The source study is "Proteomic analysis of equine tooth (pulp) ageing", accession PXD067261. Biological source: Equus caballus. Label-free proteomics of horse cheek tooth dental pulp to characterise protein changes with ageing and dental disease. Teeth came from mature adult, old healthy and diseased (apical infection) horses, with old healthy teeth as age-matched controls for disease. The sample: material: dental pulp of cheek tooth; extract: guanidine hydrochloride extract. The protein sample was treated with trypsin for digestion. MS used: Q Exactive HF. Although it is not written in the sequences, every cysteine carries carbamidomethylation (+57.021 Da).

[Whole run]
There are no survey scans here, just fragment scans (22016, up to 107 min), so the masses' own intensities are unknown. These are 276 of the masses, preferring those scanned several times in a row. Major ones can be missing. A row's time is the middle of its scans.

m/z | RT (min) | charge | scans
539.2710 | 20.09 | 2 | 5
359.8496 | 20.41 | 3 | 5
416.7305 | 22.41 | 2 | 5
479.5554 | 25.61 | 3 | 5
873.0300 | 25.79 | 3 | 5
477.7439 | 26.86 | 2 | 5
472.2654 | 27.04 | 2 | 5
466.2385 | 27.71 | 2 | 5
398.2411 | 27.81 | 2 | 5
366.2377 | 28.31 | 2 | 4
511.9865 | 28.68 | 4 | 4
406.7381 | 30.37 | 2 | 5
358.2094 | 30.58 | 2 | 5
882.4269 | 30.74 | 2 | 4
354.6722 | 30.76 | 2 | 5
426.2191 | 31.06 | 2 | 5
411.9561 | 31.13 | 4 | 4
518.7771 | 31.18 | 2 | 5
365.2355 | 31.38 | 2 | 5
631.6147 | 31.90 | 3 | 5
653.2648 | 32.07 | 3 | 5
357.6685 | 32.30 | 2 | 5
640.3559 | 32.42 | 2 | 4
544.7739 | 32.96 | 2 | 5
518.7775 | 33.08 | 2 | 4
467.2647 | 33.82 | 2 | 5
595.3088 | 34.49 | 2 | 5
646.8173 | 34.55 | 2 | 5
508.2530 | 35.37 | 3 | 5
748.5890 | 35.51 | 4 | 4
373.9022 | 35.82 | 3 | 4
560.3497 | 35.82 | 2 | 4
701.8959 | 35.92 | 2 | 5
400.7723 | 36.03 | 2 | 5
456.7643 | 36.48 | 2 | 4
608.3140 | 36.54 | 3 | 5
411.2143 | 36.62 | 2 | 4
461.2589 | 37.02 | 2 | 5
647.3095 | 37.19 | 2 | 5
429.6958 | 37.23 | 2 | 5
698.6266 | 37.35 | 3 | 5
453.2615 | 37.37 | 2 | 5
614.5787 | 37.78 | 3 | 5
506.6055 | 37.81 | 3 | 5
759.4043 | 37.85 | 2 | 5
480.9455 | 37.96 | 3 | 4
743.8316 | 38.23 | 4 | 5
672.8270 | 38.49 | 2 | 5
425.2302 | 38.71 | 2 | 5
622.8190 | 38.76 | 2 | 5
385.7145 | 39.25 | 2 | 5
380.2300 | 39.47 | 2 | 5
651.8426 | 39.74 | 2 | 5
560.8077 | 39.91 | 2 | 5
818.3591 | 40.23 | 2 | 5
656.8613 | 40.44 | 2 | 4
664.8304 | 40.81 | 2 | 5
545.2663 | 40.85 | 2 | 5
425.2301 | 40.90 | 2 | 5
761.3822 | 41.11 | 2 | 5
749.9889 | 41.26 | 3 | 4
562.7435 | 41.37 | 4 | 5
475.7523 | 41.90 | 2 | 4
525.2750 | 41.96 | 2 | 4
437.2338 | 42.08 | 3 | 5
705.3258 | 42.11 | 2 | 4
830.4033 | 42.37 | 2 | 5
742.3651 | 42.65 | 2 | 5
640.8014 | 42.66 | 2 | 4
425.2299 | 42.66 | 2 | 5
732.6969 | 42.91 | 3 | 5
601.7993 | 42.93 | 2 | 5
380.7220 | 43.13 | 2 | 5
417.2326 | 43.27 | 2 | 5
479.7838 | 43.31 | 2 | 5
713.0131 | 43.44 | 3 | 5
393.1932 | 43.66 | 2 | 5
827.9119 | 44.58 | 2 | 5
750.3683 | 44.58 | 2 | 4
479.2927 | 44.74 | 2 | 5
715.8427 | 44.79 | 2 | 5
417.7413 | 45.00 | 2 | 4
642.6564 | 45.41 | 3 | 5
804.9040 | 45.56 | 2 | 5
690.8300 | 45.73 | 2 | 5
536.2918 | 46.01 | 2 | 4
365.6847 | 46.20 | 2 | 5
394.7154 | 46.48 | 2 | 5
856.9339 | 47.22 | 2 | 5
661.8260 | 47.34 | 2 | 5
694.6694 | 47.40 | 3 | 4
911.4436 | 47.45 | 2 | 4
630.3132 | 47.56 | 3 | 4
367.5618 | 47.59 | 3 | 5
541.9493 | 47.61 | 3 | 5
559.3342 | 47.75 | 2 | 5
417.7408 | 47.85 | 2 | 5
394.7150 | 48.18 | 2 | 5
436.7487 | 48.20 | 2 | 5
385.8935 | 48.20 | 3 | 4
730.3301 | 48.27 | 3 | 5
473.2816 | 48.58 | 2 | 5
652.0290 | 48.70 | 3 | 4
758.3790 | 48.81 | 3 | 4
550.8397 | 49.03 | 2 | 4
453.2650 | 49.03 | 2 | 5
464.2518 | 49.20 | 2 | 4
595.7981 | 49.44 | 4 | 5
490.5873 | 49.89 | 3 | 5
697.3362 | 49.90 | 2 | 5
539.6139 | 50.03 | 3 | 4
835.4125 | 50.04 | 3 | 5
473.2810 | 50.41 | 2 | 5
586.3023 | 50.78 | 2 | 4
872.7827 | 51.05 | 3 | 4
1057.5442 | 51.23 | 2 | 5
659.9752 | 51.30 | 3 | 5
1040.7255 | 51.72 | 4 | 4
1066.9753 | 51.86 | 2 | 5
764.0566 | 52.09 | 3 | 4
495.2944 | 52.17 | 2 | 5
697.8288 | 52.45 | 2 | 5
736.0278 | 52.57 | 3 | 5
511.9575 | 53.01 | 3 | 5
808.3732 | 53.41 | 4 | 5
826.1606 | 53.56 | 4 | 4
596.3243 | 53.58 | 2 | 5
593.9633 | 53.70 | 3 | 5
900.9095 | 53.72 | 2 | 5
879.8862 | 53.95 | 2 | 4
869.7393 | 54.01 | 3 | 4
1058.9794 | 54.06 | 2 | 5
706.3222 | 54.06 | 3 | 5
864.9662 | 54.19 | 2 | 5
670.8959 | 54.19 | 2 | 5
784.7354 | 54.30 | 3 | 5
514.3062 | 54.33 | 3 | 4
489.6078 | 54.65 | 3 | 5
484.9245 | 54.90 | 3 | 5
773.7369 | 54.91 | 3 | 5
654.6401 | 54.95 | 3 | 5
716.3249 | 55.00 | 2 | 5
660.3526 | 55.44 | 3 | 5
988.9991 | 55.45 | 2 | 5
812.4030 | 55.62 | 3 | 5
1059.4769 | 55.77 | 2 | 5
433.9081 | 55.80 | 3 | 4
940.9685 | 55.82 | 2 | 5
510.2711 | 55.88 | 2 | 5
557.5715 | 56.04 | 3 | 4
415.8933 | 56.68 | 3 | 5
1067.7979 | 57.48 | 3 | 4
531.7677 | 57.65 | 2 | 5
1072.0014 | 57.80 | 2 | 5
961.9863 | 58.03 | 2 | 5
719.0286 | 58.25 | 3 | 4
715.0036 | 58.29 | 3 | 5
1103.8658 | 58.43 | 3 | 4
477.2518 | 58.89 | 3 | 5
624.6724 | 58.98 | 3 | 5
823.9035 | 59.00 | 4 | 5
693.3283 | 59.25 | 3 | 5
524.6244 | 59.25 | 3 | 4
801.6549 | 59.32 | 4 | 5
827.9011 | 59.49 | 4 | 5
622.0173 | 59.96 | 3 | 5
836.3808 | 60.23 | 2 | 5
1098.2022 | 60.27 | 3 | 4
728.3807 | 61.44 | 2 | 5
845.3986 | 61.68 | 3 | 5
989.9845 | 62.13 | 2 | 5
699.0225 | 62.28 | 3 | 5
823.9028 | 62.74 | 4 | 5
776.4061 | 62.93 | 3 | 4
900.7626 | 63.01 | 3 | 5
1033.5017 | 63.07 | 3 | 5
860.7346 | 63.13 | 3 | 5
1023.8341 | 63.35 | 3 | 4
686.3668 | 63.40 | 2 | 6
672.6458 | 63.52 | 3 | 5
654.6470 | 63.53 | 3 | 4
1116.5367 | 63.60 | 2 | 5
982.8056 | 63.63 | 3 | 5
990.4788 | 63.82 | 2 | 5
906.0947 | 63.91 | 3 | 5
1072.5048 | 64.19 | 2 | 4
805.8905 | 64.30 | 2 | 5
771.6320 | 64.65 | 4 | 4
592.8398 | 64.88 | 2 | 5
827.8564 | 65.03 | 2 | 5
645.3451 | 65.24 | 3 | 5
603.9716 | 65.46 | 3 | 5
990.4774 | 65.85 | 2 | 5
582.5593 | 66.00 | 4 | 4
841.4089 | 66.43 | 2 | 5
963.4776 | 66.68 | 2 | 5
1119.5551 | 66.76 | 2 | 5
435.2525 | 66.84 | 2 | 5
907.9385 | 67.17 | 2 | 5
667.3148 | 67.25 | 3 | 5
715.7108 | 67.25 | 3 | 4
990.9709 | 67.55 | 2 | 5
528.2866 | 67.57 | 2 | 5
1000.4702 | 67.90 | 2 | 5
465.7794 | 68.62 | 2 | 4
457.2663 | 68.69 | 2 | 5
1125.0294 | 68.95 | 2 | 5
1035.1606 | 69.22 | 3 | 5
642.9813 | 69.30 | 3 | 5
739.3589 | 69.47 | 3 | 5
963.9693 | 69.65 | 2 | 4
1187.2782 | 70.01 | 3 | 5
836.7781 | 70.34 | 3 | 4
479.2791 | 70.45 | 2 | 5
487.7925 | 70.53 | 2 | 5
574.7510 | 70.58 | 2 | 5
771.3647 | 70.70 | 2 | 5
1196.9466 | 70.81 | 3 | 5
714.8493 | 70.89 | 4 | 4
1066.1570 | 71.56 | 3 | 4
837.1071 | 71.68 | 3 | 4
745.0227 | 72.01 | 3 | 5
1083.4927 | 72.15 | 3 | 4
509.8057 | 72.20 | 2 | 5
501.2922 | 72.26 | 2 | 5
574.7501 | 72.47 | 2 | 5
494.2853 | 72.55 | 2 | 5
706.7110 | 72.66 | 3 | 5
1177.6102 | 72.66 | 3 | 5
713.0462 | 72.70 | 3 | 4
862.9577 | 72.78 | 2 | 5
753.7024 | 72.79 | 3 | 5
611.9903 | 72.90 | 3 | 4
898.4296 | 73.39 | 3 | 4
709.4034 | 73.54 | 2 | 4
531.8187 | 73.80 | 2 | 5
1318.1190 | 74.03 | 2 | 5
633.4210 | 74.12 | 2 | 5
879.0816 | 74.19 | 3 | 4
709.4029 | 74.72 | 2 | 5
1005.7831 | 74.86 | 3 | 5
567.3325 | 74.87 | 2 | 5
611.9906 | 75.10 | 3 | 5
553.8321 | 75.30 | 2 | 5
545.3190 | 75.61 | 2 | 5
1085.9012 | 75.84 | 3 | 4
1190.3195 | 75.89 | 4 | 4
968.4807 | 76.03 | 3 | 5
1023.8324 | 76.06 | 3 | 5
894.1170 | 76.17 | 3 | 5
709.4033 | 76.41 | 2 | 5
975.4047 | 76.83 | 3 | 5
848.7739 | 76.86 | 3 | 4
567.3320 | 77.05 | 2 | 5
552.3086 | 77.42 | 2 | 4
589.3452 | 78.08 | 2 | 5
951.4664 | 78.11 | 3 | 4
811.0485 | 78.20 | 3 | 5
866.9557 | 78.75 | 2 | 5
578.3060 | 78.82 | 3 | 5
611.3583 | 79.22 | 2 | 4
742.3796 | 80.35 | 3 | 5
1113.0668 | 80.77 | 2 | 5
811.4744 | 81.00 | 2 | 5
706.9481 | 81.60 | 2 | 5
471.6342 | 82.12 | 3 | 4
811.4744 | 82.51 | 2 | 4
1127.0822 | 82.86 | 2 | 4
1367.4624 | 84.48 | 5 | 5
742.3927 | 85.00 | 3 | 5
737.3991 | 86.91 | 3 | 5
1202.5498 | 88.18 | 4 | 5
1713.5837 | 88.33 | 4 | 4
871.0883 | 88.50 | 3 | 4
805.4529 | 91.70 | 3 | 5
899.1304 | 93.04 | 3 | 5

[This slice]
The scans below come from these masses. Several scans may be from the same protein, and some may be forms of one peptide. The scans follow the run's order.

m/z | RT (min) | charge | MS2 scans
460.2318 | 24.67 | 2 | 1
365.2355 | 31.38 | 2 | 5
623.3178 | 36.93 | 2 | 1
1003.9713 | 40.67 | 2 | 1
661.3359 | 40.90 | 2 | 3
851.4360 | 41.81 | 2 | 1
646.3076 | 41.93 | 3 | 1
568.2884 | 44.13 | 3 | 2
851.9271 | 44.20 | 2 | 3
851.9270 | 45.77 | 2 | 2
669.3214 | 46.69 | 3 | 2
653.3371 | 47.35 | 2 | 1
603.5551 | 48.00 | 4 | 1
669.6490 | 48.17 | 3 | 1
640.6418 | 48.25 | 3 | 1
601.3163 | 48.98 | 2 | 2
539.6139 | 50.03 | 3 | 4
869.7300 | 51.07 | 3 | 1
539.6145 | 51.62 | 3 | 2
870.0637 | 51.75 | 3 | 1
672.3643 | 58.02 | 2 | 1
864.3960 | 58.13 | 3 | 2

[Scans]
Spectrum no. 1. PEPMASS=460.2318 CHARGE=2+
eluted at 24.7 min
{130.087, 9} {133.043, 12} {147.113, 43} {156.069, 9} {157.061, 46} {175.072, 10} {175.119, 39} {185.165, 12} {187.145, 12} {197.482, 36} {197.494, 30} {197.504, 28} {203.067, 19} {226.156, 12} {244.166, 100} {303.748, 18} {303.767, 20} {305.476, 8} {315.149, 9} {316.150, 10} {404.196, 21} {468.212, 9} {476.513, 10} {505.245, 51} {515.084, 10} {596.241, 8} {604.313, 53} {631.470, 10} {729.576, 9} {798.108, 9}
Peak assignments:
130.087  y1-NH3
133.043  immonium C(cam)
147.113  y1
175.072  a2
203.067  b2
226.156  y2-H2O
244.166  y2
316.150  b3
404.196  y3
505.245  y4
604.313  y5
Proposed peptide: SDIVTCPK
Estimated probability: 99%
Protein: UPAR/Ly6 domain-containing protein (F7C456)

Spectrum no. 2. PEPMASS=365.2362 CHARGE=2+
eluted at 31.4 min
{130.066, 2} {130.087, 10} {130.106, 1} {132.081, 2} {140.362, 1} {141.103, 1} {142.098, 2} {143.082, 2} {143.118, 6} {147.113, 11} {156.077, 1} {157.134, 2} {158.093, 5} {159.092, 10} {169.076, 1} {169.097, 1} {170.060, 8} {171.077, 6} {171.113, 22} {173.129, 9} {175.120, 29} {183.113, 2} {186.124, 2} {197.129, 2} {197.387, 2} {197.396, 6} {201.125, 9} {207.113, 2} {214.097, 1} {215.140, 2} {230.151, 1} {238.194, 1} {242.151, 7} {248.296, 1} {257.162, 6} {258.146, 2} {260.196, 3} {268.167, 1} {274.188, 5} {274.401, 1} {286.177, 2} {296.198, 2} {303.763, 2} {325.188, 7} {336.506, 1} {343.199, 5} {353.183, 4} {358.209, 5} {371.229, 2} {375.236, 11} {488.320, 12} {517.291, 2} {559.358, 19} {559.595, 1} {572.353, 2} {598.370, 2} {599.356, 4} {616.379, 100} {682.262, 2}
Peak assignments:
143.118  a2
158.093  y1-NH3
171.113  b2
173.129  int. TV-CO
175.120  y1
183.113  int. TV-H2O
197.129  int. LT-H2O
201.125  int. TV
215.140  int. LT
242.151  b3
257.162  y2-NH3
268.167  int. ALT-H2O
274.188  y2
286.177  int. ALT
343.199  int. GALT
358.209  y3-NH3
375.236  y3
488.320  y4
559.358  y5
598.370  y6-H2O
599.356  y6-NH3
616.379  y6
Proposed peptide: IGALTVR
Estimated probability: 99%
Protein: UPAR/Ly6 domain-containing protein (F7C456)

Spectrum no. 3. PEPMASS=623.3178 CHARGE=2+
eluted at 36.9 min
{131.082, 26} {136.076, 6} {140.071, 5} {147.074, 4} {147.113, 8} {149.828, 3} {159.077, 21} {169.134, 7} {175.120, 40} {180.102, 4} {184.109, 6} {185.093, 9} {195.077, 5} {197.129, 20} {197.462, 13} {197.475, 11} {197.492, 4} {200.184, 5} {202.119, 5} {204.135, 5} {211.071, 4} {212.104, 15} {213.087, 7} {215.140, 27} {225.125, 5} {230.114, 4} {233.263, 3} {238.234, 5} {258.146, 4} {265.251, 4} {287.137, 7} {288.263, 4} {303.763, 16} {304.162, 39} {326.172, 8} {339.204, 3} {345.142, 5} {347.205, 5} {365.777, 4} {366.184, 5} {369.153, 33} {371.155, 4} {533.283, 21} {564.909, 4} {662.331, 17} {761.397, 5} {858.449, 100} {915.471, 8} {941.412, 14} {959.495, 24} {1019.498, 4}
Peak assignments:
131.082  a2
159.077  b2
169.134  int. PV-CO
175.120  y1
197.129  int. PV
202.119  int. QT-CO
212.104  int. QT-H2O
230.114  int. QT
287.137  b3
326.172  int. PVE
347.205  y3
371.155  b4-NH3
533.283  y4
662.331  y5
761.397  y6
858.449  y7
959.495  y8
Proposed peptide: SAQTPVEWTAR
Estimated probability: 99%
Protein: UPAR/Ly6 domain-containing protein (F7C456)

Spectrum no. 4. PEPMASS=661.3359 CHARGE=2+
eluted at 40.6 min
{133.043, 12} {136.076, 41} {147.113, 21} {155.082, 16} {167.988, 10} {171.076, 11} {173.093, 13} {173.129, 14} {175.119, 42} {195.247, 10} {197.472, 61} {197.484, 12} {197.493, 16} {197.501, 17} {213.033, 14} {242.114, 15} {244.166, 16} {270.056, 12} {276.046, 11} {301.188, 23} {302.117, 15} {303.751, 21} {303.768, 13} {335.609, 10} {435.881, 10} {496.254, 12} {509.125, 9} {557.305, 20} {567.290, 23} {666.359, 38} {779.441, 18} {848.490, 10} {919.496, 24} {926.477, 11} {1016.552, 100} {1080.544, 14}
Peak assignments:
136.076  immonium Y
175.119  y1
242.114  b3
302.117  int. PGM[Oxidation]
496.254  y4
567.290  y5
666.359  y6
779.441  y7
919.496  y9-CH4SO
926.477  y8
1016.552  y10-CH4SO
1080.544  y10
Proposed peptide: SGPPGM[Oxidation]LVASYAR
Estimated probability: 75%
Not ruled out: SGPP[Oxidation]GMLVASYAR, 20%
These differ only in where the modification sits.
Protein: UPAR/Ly6 domain-containing protein (F7C456)

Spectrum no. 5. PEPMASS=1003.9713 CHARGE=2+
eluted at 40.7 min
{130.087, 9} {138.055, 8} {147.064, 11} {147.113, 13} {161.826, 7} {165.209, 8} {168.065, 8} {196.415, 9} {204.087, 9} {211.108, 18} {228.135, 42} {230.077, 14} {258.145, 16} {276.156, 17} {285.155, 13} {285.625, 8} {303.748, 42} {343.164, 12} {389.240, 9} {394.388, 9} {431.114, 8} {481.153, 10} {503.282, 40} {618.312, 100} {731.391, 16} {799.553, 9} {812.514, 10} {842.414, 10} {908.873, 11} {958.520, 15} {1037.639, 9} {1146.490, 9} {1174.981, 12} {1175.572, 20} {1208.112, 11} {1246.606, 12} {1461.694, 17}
Peak assignments:
130.087  y1-NH3
147.113  y1
211.108  b2-NH3
228.135  b2
230.077  int. N[Deamidated]N
258.145  y2-H2O
276.156  y2
285.155  b3
343.164  int. LN[Deamidated]N
389.240  y3
503.282  y4
618.312  y5
731.391  y6
958.520  y8
1175.572  y10
1246.606  y11
1461.694  y13
Proposed peptide: VQGCTSQAGCNLLN[Deamidated]NIEK
Estimated probability: 90%
Not ruled out: VQGCTSQAGCNLLNN[Deamidated]IEK, 5%
These differ only in where the modification sits.
Protein: a variant or close relative of UPAR/Ly6 domain-containing protein (F7C456)

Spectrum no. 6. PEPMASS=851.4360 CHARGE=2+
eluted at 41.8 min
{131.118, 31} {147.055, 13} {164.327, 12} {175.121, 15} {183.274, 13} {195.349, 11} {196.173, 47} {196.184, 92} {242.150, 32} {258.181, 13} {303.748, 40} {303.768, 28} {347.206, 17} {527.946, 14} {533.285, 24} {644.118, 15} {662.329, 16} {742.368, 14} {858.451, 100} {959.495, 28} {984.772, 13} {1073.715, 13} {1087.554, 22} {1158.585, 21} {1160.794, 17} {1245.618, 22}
Relative to scan 3, the neutral mass is about 456.24 Da heavier. Recurring here: scan 3's y1, y3, y4, y5, y7 and y8.
Peak assignments:
175.121  y1
242.150  b2
347.206  y3
533.285  y4
662.329  y5
858.451  y7
959.495  y8
1087.554  y9
1158.585  y10
1245.618  y11
Proposed peptide: LQTNSAQTPVEWTAR
Estimated probability: 99%
Protein: UPAR/Ly6 domain-containing protein (F7C456)

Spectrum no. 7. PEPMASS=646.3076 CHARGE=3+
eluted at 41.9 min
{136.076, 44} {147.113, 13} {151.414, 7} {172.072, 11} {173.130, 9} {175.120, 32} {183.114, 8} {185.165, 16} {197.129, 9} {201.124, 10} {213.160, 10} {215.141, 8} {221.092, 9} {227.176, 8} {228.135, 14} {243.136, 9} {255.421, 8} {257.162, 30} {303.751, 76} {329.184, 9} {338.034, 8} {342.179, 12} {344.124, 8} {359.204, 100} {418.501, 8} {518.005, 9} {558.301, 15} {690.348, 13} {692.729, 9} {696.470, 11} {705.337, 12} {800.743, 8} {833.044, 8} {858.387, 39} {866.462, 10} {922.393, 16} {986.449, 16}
Peak assignments:
172.072  b3
175.120  y1
228.135  int. GGL
342.179  y3-NH3
359.204  y3
558.301  y5
705.337  y6
858.387  y8-CH4SO
922.393  y8
986.449  y9-CH4SO
Proposed peptide: GGGLSSSLNLQGCM[Oxidation]AQPSR as its M+1 isotope
Estimated probability: 80%
Not ruled out: GGGLSSSLDLQGCM[Oxidation]AQPSR, 5%
Another sequence also explains some of the peaks.
Protein: UPAR/Ly6 domain-containing protein (F7C456), if the peptide is right

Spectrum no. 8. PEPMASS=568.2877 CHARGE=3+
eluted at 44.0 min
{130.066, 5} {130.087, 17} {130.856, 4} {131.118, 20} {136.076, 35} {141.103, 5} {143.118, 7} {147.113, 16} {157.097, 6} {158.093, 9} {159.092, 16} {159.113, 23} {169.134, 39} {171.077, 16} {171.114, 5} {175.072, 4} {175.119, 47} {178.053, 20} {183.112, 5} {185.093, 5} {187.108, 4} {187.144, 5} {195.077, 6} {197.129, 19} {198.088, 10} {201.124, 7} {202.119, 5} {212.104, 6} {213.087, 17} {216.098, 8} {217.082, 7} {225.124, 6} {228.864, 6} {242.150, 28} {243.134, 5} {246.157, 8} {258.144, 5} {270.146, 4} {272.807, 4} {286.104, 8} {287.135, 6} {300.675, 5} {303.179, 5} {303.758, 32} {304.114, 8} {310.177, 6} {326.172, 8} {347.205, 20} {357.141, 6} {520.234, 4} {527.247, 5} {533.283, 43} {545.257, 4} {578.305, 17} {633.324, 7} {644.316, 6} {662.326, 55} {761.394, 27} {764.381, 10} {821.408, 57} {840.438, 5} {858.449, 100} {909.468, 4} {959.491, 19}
Relative to scan 6, this peptide measures about 0.98 Da heavier. Shared peaks include that scan's b2, y1, y3, y4, y5, y7 and y8.
Peak assignments:
158.093  y1-NH3
159.092  immonium W
169.134  int. PV-CO
175.119  y1
197.129  int. PV
217.082  int. TN[Deamidated]
225.124  b2-NH3
242.150  b2
246.157  y2
286.104  int. TN[Deamidated]S-H2O
287.135  int. SAQ
304.114  int. TN[Deamidated]S
326.172  b3-NH3
347.205  y3
527.247  b5-H2O
533.283  y4
545.257  b5
644.316  y5-H2O
662.326  y5
761.394  y6
840.438  y7-H2O
858.449  y7
959.491  y8
Proposed peptide: LQTN[Deamidated]SAQTPVEWTAR
Estimated probability: 80%
Not ruled out: LQ[Deamidated]TNSAQTPVEWTAR, 10%
Protein: UPAR/Ly6 domain-containing protein (F7C456)

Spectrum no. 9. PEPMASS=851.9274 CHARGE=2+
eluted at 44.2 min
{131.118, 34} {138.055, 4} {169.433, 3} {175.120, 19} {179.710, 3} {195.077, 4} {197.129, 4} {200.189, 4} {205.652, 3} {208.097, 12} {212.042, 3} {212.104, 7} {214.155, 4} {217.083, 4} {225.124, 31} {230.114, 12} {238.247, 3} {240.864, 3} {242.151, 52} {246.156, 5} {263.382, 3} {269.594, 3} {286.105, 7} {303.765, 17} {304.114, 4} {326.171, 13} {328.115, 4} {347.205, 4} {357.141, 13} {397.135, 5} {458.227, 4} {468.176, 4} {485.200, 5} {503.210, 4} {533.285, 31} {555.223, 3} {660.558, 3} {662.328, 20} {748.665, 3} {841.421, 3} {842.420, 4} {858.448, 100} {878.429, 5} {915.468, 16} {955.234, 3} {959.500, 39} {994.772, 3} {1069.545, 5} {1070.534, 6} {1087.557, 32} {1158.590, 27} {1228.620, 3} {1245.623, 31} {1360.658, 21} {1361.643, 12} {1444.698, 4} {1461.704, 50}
Against scan 6, this peptide measures about 0.98 Da heavier. The peaks in common include that scan's y3, y4, y5, y7, y8, y9, y10 and y11.
Peak assignments:
175.120  y1
197.129  int. PV
212.104  int. QT-H2O
214.155  a2
217.083  int. TN[Deamidated]
225.124  b2-NH3
230.114  int. QT
242.151  b2
246.156  y2
286.105  int. TN[Deamidated]S-H2O
304.114  int. TN[Deamidated]S
326.171  b3-NH3
347.205  y3
458.227  b4
533.285  y4
662.328  y5
841.421  y7-NH3
858.448  y7
959.500  y8
1069.545  y9-H2O
1070.534  y9-NH3
1087.557  y9
1158.590  y10
1245.623  y11
1360.658  y12
1461.704  y13
Proposed peptide: LQTN[Deamidated]SAQTPVEWTAR
Estimated probability: 99%
Protein: UPAR/Ly6 domain-containing protein (F7C456)

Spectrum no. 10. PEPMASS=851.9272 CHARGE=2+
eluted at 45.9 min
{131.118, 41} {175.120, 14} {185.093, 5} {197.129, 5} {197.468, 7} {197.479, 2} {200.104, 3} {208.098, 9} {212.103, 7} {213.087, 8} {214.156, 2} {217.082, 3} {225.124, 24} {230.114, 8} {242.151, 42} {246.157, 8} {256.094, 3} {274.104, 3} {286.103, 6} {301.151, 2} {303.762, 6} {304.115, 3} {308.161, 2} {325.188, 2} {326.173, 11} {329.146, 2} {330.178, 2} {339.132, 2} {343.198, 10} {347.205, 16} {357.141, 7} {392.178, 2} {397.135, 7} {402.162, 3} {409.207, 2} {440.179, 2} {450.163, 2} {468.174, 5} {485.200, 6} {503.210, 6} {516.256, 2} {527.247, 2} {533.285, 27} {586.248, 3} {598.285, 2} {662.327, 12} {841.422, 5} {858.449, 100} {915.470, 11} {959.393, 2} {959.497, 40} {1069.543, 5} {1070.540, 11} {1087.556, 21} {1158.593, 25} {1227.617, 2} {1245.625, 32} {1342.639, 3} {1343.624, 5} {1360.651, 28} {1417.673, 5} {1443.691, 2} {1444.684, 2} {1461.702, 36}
Same precursor as scan 9, but 2 min later. Recurring here: scan 9's y5, y7, y8, y9, y10, y11, y12 and y13.
Peak assignments:
175.120  y1
197.129  int. PV
200.104  int. AQ
212.103  int. QT-H2O
214.156  a2
217.082  int. TN[Deamidated]
225.124  b2-NH3
230.114  int. QT
242.151  b2
246.157  y2
256.094  int. N[Deamidated]SA-H2O
274.104  int. N[Deamidated]SA
286.103  int. TN[Deamidated]S-H2O
301.151  int. AQT
304.115  int. TN[Deamidated]S
325.188  b3-H2O
326.173  b3-NH3
330.178  y3-NH3
343.198  b3
347.205  y3
402.162  int. N[Deamidated]SAQ
516.256  y4-NH3
527.247  b5-H2O
533.285  y4
598.285  b6-H2O
662.327  y5
841.422  y7-NH3
858.449  y7
959.497  y8
1069.543  y9-H2O
1087.556  y9
1158.593  y10
1227.617  y11-H2O
1245.625  y11
1342.639  y12-H2O
1343.624  y12-NH3
1360.651  y12
1443.691  y13-H2O
1444.684  y13-NH3
1461.702  y13
Proposed peptide: LQTN[Deamidated]SAQTPVEWTAR
Estimated probability: 99%
Protein: UPAR/Ly6 domain-containing protein (F7C456)

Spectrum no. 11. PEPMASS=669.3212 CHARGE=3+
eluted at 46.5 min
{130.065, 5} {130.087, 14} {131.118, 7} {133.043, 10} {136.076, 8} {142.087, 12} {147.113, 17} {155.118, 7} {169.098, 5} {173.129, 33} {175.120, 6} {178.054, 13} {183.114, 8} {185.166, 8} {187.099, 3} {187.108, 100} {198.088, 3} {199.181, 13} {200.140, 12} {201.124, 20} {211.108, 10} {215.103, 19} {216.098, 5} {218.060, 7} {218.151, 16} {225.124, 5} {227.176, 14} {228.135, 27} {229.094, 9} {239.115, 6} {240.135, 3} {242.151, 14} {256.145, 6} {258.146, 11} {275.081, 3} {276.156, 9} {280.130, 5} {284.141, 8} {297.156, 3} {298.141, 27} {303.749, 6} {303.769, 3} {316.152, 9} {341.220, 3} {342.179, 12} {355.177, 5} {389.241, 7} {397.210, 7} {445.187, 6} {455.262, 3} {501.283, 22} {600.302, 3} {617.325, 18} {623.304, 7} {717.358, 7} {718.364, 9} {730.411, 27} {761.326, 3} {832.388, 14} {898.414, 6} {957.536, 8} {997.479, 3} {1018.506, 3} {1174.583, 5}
Against scan 5, this peptide measures about 0.99 Da lighter. The peaks in common include that scan's b2, y1, y2 and y3. Shifted by that mass: that scan's y5 to 617.325, y6 to 730.411, y8 to 957.536, y10 to 1174.583.
Peak assignments:
130.087  y1-NH3
133.043  immonium C(cam)
147.113  y1
200.140  a2
211.108  b2-NH3
228.135  b2
258.146  y2-H2O
276.156  y2
341.220  int. NLL
342.179  int. LNN
389.241  y3
445.187  b4
455.262  int. NLLN
600.302  y5-NH3
617.325  y5
730.411  y6
761.326  b7
957.536  y8
1174.583  y10
Proposed peptide: VQGCTSQAGCNLLNNIEK
Estimated probability: 99%
Protein: a variant or close relative of UPAR/Ly6 domain-containing protein (F7C456)

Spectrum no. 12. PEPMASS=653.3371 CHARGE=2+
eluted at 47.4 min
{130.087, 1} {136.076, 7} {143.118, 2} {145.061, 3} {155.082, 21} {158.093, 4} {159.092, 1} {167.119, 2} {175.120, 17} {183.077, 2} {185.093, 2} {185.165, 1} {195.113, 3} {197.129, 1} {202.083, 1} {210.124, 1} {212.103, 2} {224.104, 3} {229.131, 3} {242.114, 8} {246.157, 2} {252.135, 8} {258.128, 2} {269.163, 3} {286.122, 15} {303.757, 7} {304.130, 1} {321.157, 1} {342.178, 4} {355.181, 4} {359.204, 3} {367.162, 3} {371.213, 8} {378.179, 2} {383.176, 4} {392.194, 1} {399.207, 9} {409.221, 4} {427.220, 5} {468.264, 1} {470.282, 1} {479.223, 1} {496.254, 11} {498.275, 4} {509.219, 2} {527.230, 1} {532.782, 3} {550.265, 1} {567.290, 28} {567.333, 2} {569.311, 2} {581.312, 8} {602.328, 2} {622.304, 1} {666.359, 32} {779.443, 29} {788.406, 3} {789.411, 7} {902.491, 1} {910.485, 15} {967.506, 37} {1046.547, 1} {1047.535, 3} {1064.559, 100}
Peak assignments:
136.076  immonium Y
145.061  b2
155.082  int. GP
158.093  y1-NH3
167.119  int. PP-CO
175.120  y1
195.113  int. PP
224.104  b3-H2O
229.131  y2-NH3
242.114  b3
246.157  y2
252.135  int. GPP
286.122  int. PGM
321.157  b4-H2O
378.179  b5-H2O
383.176  int. PPGM
392.194  y3-NH3
399.207  int. PGML
409.221  y3
479.223  y4-NH3
496.254  y4
498.275  int. PGMLV
509.219  b6-H2O
527.230  b6
532.782  y10 2+
550.265  y5-NH3
567.290  y5
569.311  int. PGMLVA
581.312  y11 2+
622.304  b7-H2O
666.359  y6
779.443  y7
910.485  y8
967.506  y9
1046.547  y10-H2O
1047.535  y10-NH3
1064.559  y10
Proposed peptide: SGPPGMLVASYAR
Estimated probability: 99%
Protein: UPAR/Ly6 domain-containing protein (F7C456)

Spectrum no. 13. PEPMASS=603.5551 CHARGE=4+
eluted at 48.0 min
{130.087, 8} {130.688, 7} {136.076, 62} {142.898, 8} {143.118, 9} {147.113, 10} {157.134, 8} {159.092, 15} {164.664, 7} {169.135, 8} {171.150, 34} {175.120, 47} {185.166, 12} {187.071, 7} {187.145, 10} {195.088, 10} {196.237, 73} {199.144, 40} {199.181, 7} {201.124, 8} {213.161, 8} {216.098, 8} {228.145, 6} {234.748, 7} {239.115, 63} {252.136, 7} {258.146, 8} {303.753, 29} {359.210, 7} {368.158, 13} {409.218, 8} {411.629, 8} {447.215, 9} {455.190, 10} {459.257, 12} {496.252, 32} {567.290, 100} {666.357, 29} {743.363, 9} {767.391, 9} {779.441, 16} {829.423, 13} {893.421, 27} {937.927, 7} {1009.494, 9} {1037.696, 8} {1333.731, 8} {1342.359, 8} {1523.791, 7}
Peak assignments:
136.076  immonium Y
175.120  y1
185.166  int. LV-CO
201.124  int. TV
213.161  int. LV
228.145  y2-H2O
239.115  b2
258.146  int. VAS
368.158  b3
409.218  y3
455.190  b4
496.252  y4
567.290  y5
666.357  y6
779.441  y7
Proposed peptide: THESPTVTVHSGPP[Oxidation]GMLVASYAR as its M+1 isotope
Estimated probability: 70%
Not ruled out: THESPTVTVHSGPPGM[Oxidation]LVASYAR as its M+1 isotope, 10%; something unlisted, 20%
These differ only in where the modification sits.
Protein: UPAR/Ly6 domain-containing protein (F7C456), if the peptide is right

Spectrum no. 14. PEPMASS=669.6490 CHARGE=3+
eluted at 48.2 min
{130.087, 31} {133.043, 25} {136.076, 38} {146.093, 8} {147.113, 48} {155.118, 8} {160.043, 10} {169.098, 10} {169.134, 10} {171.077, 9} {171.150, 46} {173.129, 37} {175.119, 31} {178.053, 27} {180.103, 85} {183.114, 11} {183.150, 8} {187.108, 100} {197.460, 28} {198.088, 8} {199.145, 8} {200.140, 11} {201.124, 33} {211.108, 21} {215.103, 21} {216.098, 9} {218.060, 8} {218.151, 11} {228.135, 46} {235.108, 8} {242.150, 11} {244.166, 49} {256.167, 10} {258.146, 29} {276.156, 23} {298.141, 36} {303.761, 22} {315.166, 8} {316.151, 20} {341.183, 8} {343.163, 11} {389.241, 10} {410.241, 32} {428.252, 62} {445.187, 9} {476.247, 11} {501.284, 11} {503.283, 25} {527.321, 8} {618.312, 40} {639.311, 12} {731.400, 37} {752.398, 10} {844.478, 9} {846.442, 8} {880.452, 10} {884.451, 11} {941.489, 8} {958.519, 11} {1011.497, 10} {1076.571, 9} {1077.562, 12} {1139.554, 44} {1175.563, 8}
Same neutral mass as scan 5, at another charge, but 8 min later. The peaks in common include that scan's y1, y2, y3, y4, y5, y6, y8 and y10.
Peak assignments:
130.087  y1-NH3
133.043  immonium C(cam)
147.113  y1
200.140  a2
211.108  b2-NH3
228.135  b2
258.146  y2-H2O
276.156  y2
343.163  int. LN[Deamidated]N
389.241  y3
445.187  b4
503.283  y4
618.312  y5
731.400  y6
844.478  y7
941.489  y8-NH3
958.519  y8
1175.563  y10
Proposed peptide: VQGCTSQAGCNLLN[Deamidated]NIEK
Estimated probability: 95%
Protein: a variant or close relative of UPAR/Ly6 domain-containing protein (F7C456)

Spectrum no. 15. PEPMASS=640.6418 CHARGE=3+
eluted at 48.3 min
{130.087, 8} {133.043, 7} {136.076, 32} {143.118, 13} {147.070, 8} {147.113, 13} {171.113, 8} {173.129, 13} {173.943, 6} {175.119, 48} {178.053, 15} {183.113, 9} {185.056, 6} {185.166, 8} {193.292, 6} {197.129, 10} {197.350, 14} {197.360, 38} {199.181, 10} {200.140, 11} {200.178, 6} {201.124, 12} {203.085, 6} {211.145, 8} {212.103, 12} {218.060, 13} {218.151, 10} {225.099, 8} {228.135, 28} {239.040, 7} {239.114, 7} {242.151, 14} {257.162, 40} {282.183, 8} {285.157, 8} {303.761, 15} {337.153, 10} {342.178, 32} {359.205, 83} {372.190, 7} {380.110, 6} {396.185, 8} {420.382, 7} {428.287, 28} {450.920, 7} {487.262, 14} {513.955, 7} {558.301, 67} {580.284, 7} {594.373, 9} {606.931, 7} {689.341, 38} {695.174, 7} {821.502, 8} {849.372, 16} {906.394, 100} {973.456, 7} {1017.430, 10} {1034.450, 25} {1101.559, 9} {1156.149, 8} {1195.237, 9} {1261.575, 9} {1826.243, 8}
Peak assignments:
133.043  immonium C(cam)
143.118  int. GL-CO
171.113  int. GL
173.129  int. LS-CO
175.119  y1
183.113  int. LS-H2O
200.140  int. LN-CO
201.124  int. LS
203.085  int. MA
218.060  int. GC
228.135  int. LN
242.151  int. LQ
257.162  a4
285.157  b4
342.178  y3-NH3
359.205  y3
372.190  b5
487.262  y4
558.301  y5
689.341  y6
849.372  y7
906.394  y8
1017.430  y9-NH3
1034.450  y9
1261.575  y11
Proposed peptide: GGGLSSSLNLQGCMAQPSR
Estimated probability: 99%
Protein: UPAR/Ly6 domain-containing protein (F7C456)

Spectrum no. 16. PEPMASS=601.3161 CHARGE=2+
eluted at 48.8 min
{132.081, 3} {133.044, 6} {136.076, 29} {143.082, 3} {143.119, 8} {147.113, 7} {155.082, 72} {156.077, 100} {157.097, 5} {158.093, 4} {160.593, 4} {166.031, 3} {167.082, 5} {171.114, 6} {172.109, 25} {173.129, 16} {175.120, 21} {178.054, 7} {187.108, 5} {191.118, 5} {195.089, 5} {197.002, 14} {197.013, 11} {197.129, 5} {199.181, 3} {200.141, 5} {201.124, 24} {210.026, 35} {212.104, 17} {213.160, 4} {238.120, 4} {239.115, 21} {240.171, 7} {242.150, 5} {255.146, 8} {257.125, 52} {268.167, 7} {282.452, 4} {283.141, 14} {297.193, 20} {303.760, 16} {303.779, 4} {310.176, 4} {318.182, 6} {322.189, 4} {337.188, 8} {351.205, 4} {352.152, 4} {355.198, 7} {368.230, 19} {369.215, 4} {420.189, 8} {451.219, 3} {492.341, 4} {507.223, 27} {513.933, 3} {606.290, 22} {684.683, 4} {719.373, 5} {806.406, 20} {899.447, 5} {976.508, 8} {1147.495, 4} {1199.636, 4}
Peak assignments:
136.076  immonium Y
156.077  y1
212.104  int. GPG
239.115  y2-H2O
255.146  a4
257.125  y2
268.167  int. PGL
283.141  b4
352.152  int. SYT
355.198  int. PGLS
420.189  y3
451.219  int. VSYT
507.223  y4
606.290  y5
719.373  y6
806.406  y7
976.508  y9
Proposed peptide: AGPGLSIVSYTH
Estimated probability: 99%
Protein: UPAR/Ly6 domain-containing protein (F7C456)

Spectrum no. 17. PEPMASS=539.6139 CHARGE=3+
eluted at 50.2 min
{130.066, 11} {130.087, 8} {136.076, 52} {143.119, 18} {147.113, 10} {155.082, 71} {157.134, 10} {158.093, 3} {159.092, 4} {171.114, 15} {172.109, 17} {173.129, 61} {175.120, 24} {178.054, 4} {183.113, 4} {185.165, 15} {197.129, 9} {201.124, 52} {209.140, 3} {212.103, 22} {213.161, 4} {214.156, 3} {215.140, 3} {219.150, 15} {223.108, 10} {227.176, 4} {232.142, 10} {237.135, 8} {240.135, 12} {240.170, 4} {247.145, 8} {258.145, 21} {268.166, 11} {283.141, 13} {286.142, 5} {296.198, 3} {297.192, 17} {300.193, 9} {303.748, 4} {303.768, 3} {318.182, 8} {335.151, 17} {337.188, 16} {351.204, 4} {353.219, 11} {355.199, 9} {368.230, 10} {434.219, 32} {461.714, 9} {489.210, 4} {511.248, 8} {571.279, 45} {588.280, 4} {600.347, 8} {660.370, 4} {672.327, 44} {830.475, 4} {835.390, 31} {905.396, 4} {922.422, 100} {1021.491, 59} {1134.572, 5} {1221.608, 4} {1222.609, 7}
Relative to scan 16, the neutral mass is about 415.20 Da heavier. Shared peaks include scan 16's b4. Shifted by that mass: that scan's y1 to 571.279 (y4 here), y2 to 672.327 (y5 here), y3 to 835.390 (y6 here), y4 to 922.422 (y7 here), y5 to 1021.491 (y8 here).
Peak assignments:
136.076  immonium Y
143.119  int. GL-CO
155.082  int. GP
158.093  y1-NH3
171.114  int. GL
173.129  int. LS-CO
175.120  y1
183.113  int. LS-H2O
185.165  int. IV-CO
201.124  int. LS
209.140  int. HV-CO
212.103  int. GPG
213.161  int. IV
237.135  int. HV
240.135  int. GLS-H2O
258.145  int. GLS
268.166  int. PGL
283.141  b4
286.142  y4 2+
300.193  int. SIV
335.151  y2
355.199  int. PGLS
434.219  y3
461.714  y7 2+
489.210  int. SYTH
511.248  y8 2+
571.279  y4
672.327  y5
835.390  y6
905.396  y7-NH3
922.422  y7
1021.491  y8
1134.572  y9
1221.608  y10
Proposed peptide: AGPGLSIVSYTHVCR
Estimated probability: 99%
Protein: UPAR/Ly6 domain-containing protein (F7C456)

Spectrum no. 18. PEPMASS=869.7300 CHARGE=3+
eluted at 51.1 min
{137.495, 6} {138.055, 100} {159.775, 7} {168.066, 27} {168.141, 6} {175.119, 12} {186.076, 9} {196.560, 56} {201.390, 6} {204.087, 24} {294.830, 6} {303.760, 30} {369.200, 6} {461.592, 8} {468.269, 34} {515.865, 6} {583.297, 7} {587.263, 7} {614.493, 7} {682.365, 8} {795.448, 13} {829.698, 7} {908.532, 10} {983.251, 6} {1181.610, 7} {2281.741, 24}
Peak assignments:
175.119  y1
369.200  y3
468.269  y4
583.297  y5
682.365  y6
795.448  y7
908.532  y8
Proposed peptide: GSQTCEAGEM[Oxidation]CQETLLLVDVGHR as its M+1 isotope
Estimated probability: 90%
Protein: UPAR/Ly6 domain-containing protein (F7C456)

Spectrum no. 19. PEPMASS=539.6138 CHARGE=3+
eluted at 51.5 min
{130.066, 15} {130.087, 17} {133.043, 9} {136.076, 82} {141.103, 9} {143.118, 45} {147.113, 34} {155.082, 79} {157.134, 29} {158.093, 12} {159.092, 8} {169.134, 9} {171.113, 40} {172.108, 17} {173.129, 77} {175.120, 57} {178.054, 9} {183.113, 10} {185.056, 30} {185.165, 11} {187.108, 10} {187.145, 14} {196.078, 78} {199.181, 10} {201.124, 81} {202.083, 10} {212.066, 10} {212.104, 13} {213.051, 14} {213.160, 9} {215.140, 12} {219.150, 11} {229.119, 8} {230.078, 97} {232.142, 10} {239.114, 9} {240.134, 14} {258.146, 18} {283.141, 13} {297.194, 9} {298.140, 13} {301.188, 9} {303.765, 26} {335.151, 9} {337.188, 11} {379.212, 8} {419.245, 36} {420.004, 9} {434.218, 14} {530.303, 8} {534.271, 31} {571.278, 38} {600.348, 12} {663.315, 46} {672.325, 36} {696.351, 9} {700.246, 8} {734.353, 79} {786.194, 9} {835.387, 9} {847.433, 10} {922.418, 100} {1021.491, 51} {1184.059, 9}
Same precursor as scan 17. Shared peaks include that scan's y1, y2, y3, y4, y5, y6, y7 and y8.
Peak assignments:
133.043  immonium C(cam)
136.076  immonium Y
158.093  y1-NH3
175.120  y1
212.104  int. GPG
240.134  int. GLS-H2O
258.146  int. GLS
283.141  b4
335.151  y2
434.218  y3
571.278  y4
672.325  y5
835.387  y6
922.418  y7
1021.491  y8
Proposed peptide: AGPGLSIVSYTHVCR
Estimated probability: 99%
Protein: UPAR/Ly6 domain-containing protein (F7C456)
Probable co-eluting peptide: DNLAEDIMR (2+, m/z 538.76): b2 230.078, y3 419.245, y4 534.271, y5 663.315, y6 734.353, y7 847.433

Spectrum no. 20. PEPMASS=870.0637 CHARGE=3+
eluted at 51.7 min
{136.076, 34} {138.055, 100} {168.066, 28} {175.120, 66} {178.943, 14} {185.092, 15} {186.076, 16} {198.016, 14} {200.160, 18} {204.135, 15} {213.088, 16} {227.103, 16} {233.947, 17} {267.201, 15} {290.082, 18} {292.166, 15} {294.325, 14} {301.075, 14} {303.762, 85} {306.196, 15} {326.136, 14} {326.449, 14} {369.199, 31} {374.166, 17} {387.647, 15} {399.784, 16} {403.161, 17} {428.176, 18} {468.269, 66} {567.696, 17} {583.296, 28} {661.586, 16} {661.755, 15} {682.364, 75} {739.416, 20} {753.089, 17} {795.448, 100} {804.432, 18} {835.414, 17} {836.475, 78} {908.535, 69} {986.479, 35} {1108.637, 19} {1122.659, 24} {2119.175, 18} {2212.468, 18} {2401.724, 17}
Peak assignments:
175.120  y1
369.199  y3
374.166  b4
468.269  y4
583.296  y5
682.364  y6
795.448  y7
835.414  y14-NH3 2+
908.535  y8
1122.659  y10
Proposed peptide: GSQTCEAGEM[Oxidation]CQETLLLVDVGHR as its M+2 isotope
Estimated probability: 90%
Protein: UPAR/Ly6 domain-containing protein (F7C456)

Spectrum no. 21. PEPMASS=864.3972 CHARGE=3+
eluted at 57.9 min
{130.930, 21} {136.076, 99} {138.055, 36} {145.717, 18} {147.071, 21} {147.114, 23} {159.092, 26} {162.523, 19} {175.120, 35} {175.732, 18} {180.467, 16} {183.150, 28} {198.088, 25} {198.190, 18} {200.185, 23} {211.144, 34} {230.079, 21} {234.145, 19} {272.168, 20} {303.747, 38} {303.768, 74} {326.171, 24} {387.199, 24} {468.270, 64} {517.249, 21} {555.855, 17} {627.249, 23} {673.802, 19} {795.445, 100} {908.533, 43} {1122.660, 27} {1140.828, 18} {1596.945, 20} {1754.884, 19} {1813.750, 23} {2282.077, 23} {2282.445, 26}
Peak assignments:
175.120  y1
468.270  y4
795.445  y7
908.533  y8
1122.660  y10
Proposed peptide: GSQTCEAGEMCQETLLLVDVGHR as its M+1 isotope
Estimated probability: 60%
Not ruled out: something unlisted, 40%
Protein: UPAR/Ly6 domain-containing protein (F7C456), if the peptide is right

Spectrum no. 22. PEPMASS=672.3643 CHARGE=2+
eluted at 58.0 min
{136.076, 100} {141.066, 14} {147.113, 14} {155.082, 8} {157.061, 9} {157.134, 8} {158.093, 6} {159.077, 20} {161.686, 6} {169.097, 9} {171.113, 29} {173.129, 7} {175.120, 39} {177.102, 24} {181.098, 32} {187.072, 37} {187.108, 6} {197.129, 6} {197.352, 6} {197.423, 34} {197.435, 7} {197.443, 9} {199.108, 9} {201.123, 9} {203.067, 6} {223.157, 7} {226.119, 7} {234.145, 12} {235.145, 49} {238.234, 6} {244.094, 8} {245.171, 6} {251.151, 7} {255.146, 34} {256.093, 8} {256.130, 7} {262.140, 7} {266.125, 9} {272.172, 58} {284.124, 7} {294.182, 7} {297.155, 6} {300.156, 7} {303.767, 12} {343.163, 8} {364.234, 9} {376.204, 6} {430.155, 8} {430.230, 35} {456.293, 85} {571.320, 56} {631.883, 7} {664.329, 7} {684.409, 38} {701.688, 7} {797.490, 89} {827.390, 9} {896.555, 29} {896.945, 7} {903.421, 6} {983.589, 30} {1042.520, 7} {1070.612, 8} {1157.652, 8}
Peak assignments:
158.093  y1-NH3
159.077  a2
169.097  int. SV-H2O
175.120  y1
187.072  b2
187.108  int. SV
203.067  int. DS
255.146  y2-NH3
256.093  b3-H2O
272.172  y2
300.156  int. LDA
430.155  b5-H2O
456.293  y4
571.320  y5
684.409  y6
797.490  y7
896.555  y8
983.589  y9
1070.612  y10
1157.652  y11
Proposed peptide: ADSSSVLLDAIPR
Estimated probability: 99%
Protein: UPAR/Ly6 domain-containing protein (F7C456)

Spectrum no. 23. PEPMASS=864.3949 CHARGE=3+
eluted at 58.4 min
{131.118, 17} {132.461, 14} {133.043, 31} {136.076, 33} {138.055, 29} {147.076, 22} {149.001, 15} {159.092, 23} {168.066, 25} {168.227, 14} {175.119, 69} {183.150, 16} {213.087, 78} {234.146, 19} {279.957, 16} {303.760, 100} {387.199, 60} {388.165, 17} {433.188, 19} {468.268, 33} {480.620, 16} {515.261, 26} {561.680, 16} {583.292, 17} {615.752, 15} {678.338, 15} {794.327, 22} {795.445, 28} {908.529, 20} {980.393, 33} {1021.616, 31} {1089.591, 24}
Peak assignments:
133.043  immonium C(cam)
175.119  y1
468.268  y4
583.292  y5
795.445  y7
908.529  y8
1021.616  y9
Proposed peptide: GSQTCEAGEMCQETLLLVDVGHR as its M+1 isotope
Estimated probability: 60%
Not ruled out: GSQ[Deamidated]TCEAGEMCQETLLLVDVGHR, 15%; GSQTCEAGEMCQ[Deamidated]ETLLLVDVGHR, 15%
A deamidated peptide is hard to tell from a heavier isotope of the unmodified one.
Protein: UPAR/Ly6 domain-containing protein (F7C456)

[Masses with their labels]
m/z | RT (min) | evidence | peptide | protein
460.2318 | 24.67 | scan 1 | SDIVTCPK | UPAR/Ly6 domain-containing protein (F7C456)
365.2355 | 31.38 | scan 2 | IGALTVR | UPAR/Ly6 domain-containing protein (F7C456)
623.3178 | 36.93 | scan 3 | SAQTPVEWTAR | UPAR/Ly6 domain-containing protein (F7C456)
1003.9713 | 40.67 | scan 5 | VQGCTSQAGCNLLN[Deamidated]NIEK (site uncertain) | a variant or close relative of UPAR/Ly6 domain-containing protein (F7C456)
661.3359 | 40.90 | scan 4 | SGPPGM[Oxidation]LVASYAR (site uncertain) | UPAR/Ly6 domain-containing protein (F7C456)
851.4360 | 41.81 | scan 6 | LQTNSAQTPVEWTAR | UPAR/Ly6 domain-containing protein (F7C456)
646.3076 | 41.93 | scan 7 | GGGLSSSLNLQGCM[Oxidation]AQPSR as its M+1 isotope (uncertain) | UPAR/Ly6 domain-containing protein (F7C456), if the peptide is right
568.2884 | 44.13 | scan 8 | LQTN[Deamidated]SAQTPVEWTAR (uncertain) | UPAR/Ly6 domain-containing protein (F7C456)
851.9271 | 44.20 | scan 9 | LQTN[Deamidated]SAQTPVEWTAR | UPAR/Ly6 domain-containing protein (F7C456)
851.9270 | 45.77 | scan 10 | LQTN[Deamidated]SAQTPVEWTAR | UPAR/Ly6 domain-containing protein (F7C456)
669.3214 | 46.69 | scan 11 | VQGCTSQAGCNLLNNIEK | a variant or close relative of UPAR/Ly6 domain-containing protein (F7C456)
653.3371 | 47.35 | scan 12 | SGPPGMLVASYAR | UPAR/Ly6 domain-containing protein (F7C456)
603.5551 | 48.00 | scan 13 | THESPTVTVHSGPP[Oxidation]GMLVASYAR as its M+1 isotope (uncertain) | UPAR/Ly6 domain-containing protein (F7C456), if the peptide is right
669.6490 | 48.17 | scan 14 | VQGCTSQAGCNLLN[Deamidated]NIEK | a variant or close relative of UPAR/Ly6 domain-containing protein (F7C456)
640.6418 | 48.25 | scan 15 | GGGLSSSLNLQGCMAQPSR | UPAR/Ly6 domain-containing protein (F7C456)
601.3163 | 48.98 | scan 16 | AGPGLSIVSYTH | UPAR/Ly6 domain-containing protein (F7C456)
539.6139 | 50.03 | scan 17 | AGPGLSIVSYTHVCR | UPAR/Ly6 domain-containing protein (F7C456)
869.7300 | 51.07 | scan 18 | GSQTCEAGEM[Oxidation]CQETLLLVDVGHR as its M+1 isotope | UPAR/Ly6 domain-containing protein (F7C456)
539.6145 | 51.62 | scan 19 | AGPGLSIVSYTHVCR | UPAR/Ly6 domain-containing protein (F7C456)
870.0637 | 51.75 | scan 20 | GSQTCEAGEM[Oxidation]CQETLLLVDVGHR as its M+2 isotope | UPAR/Ly6 domain-containing protein (F7C456)
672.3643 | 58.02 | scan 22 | ADSSSVLLDAIPR | UPAR/Ly6 domain-containing protein (F7C456)
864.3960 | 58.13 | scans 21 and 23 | GSQTCEAGEMCQETLLLVDVGHR as its M+1 isotope (uncertain) | UPAR/Ly6 domain-containing protein (F7C456)

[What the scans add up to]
- Scans 1, 2, 3, 4, 5, 6, 8, 9, 10, 11, 12, 14, 15, 16, 17, 18, 19, 20, 22 and 23: 11 peptides of UPAR/Ly6 domain-containing protein (F7C456) or of its close relatives. Scans 7, 13 and 21 may belong here too.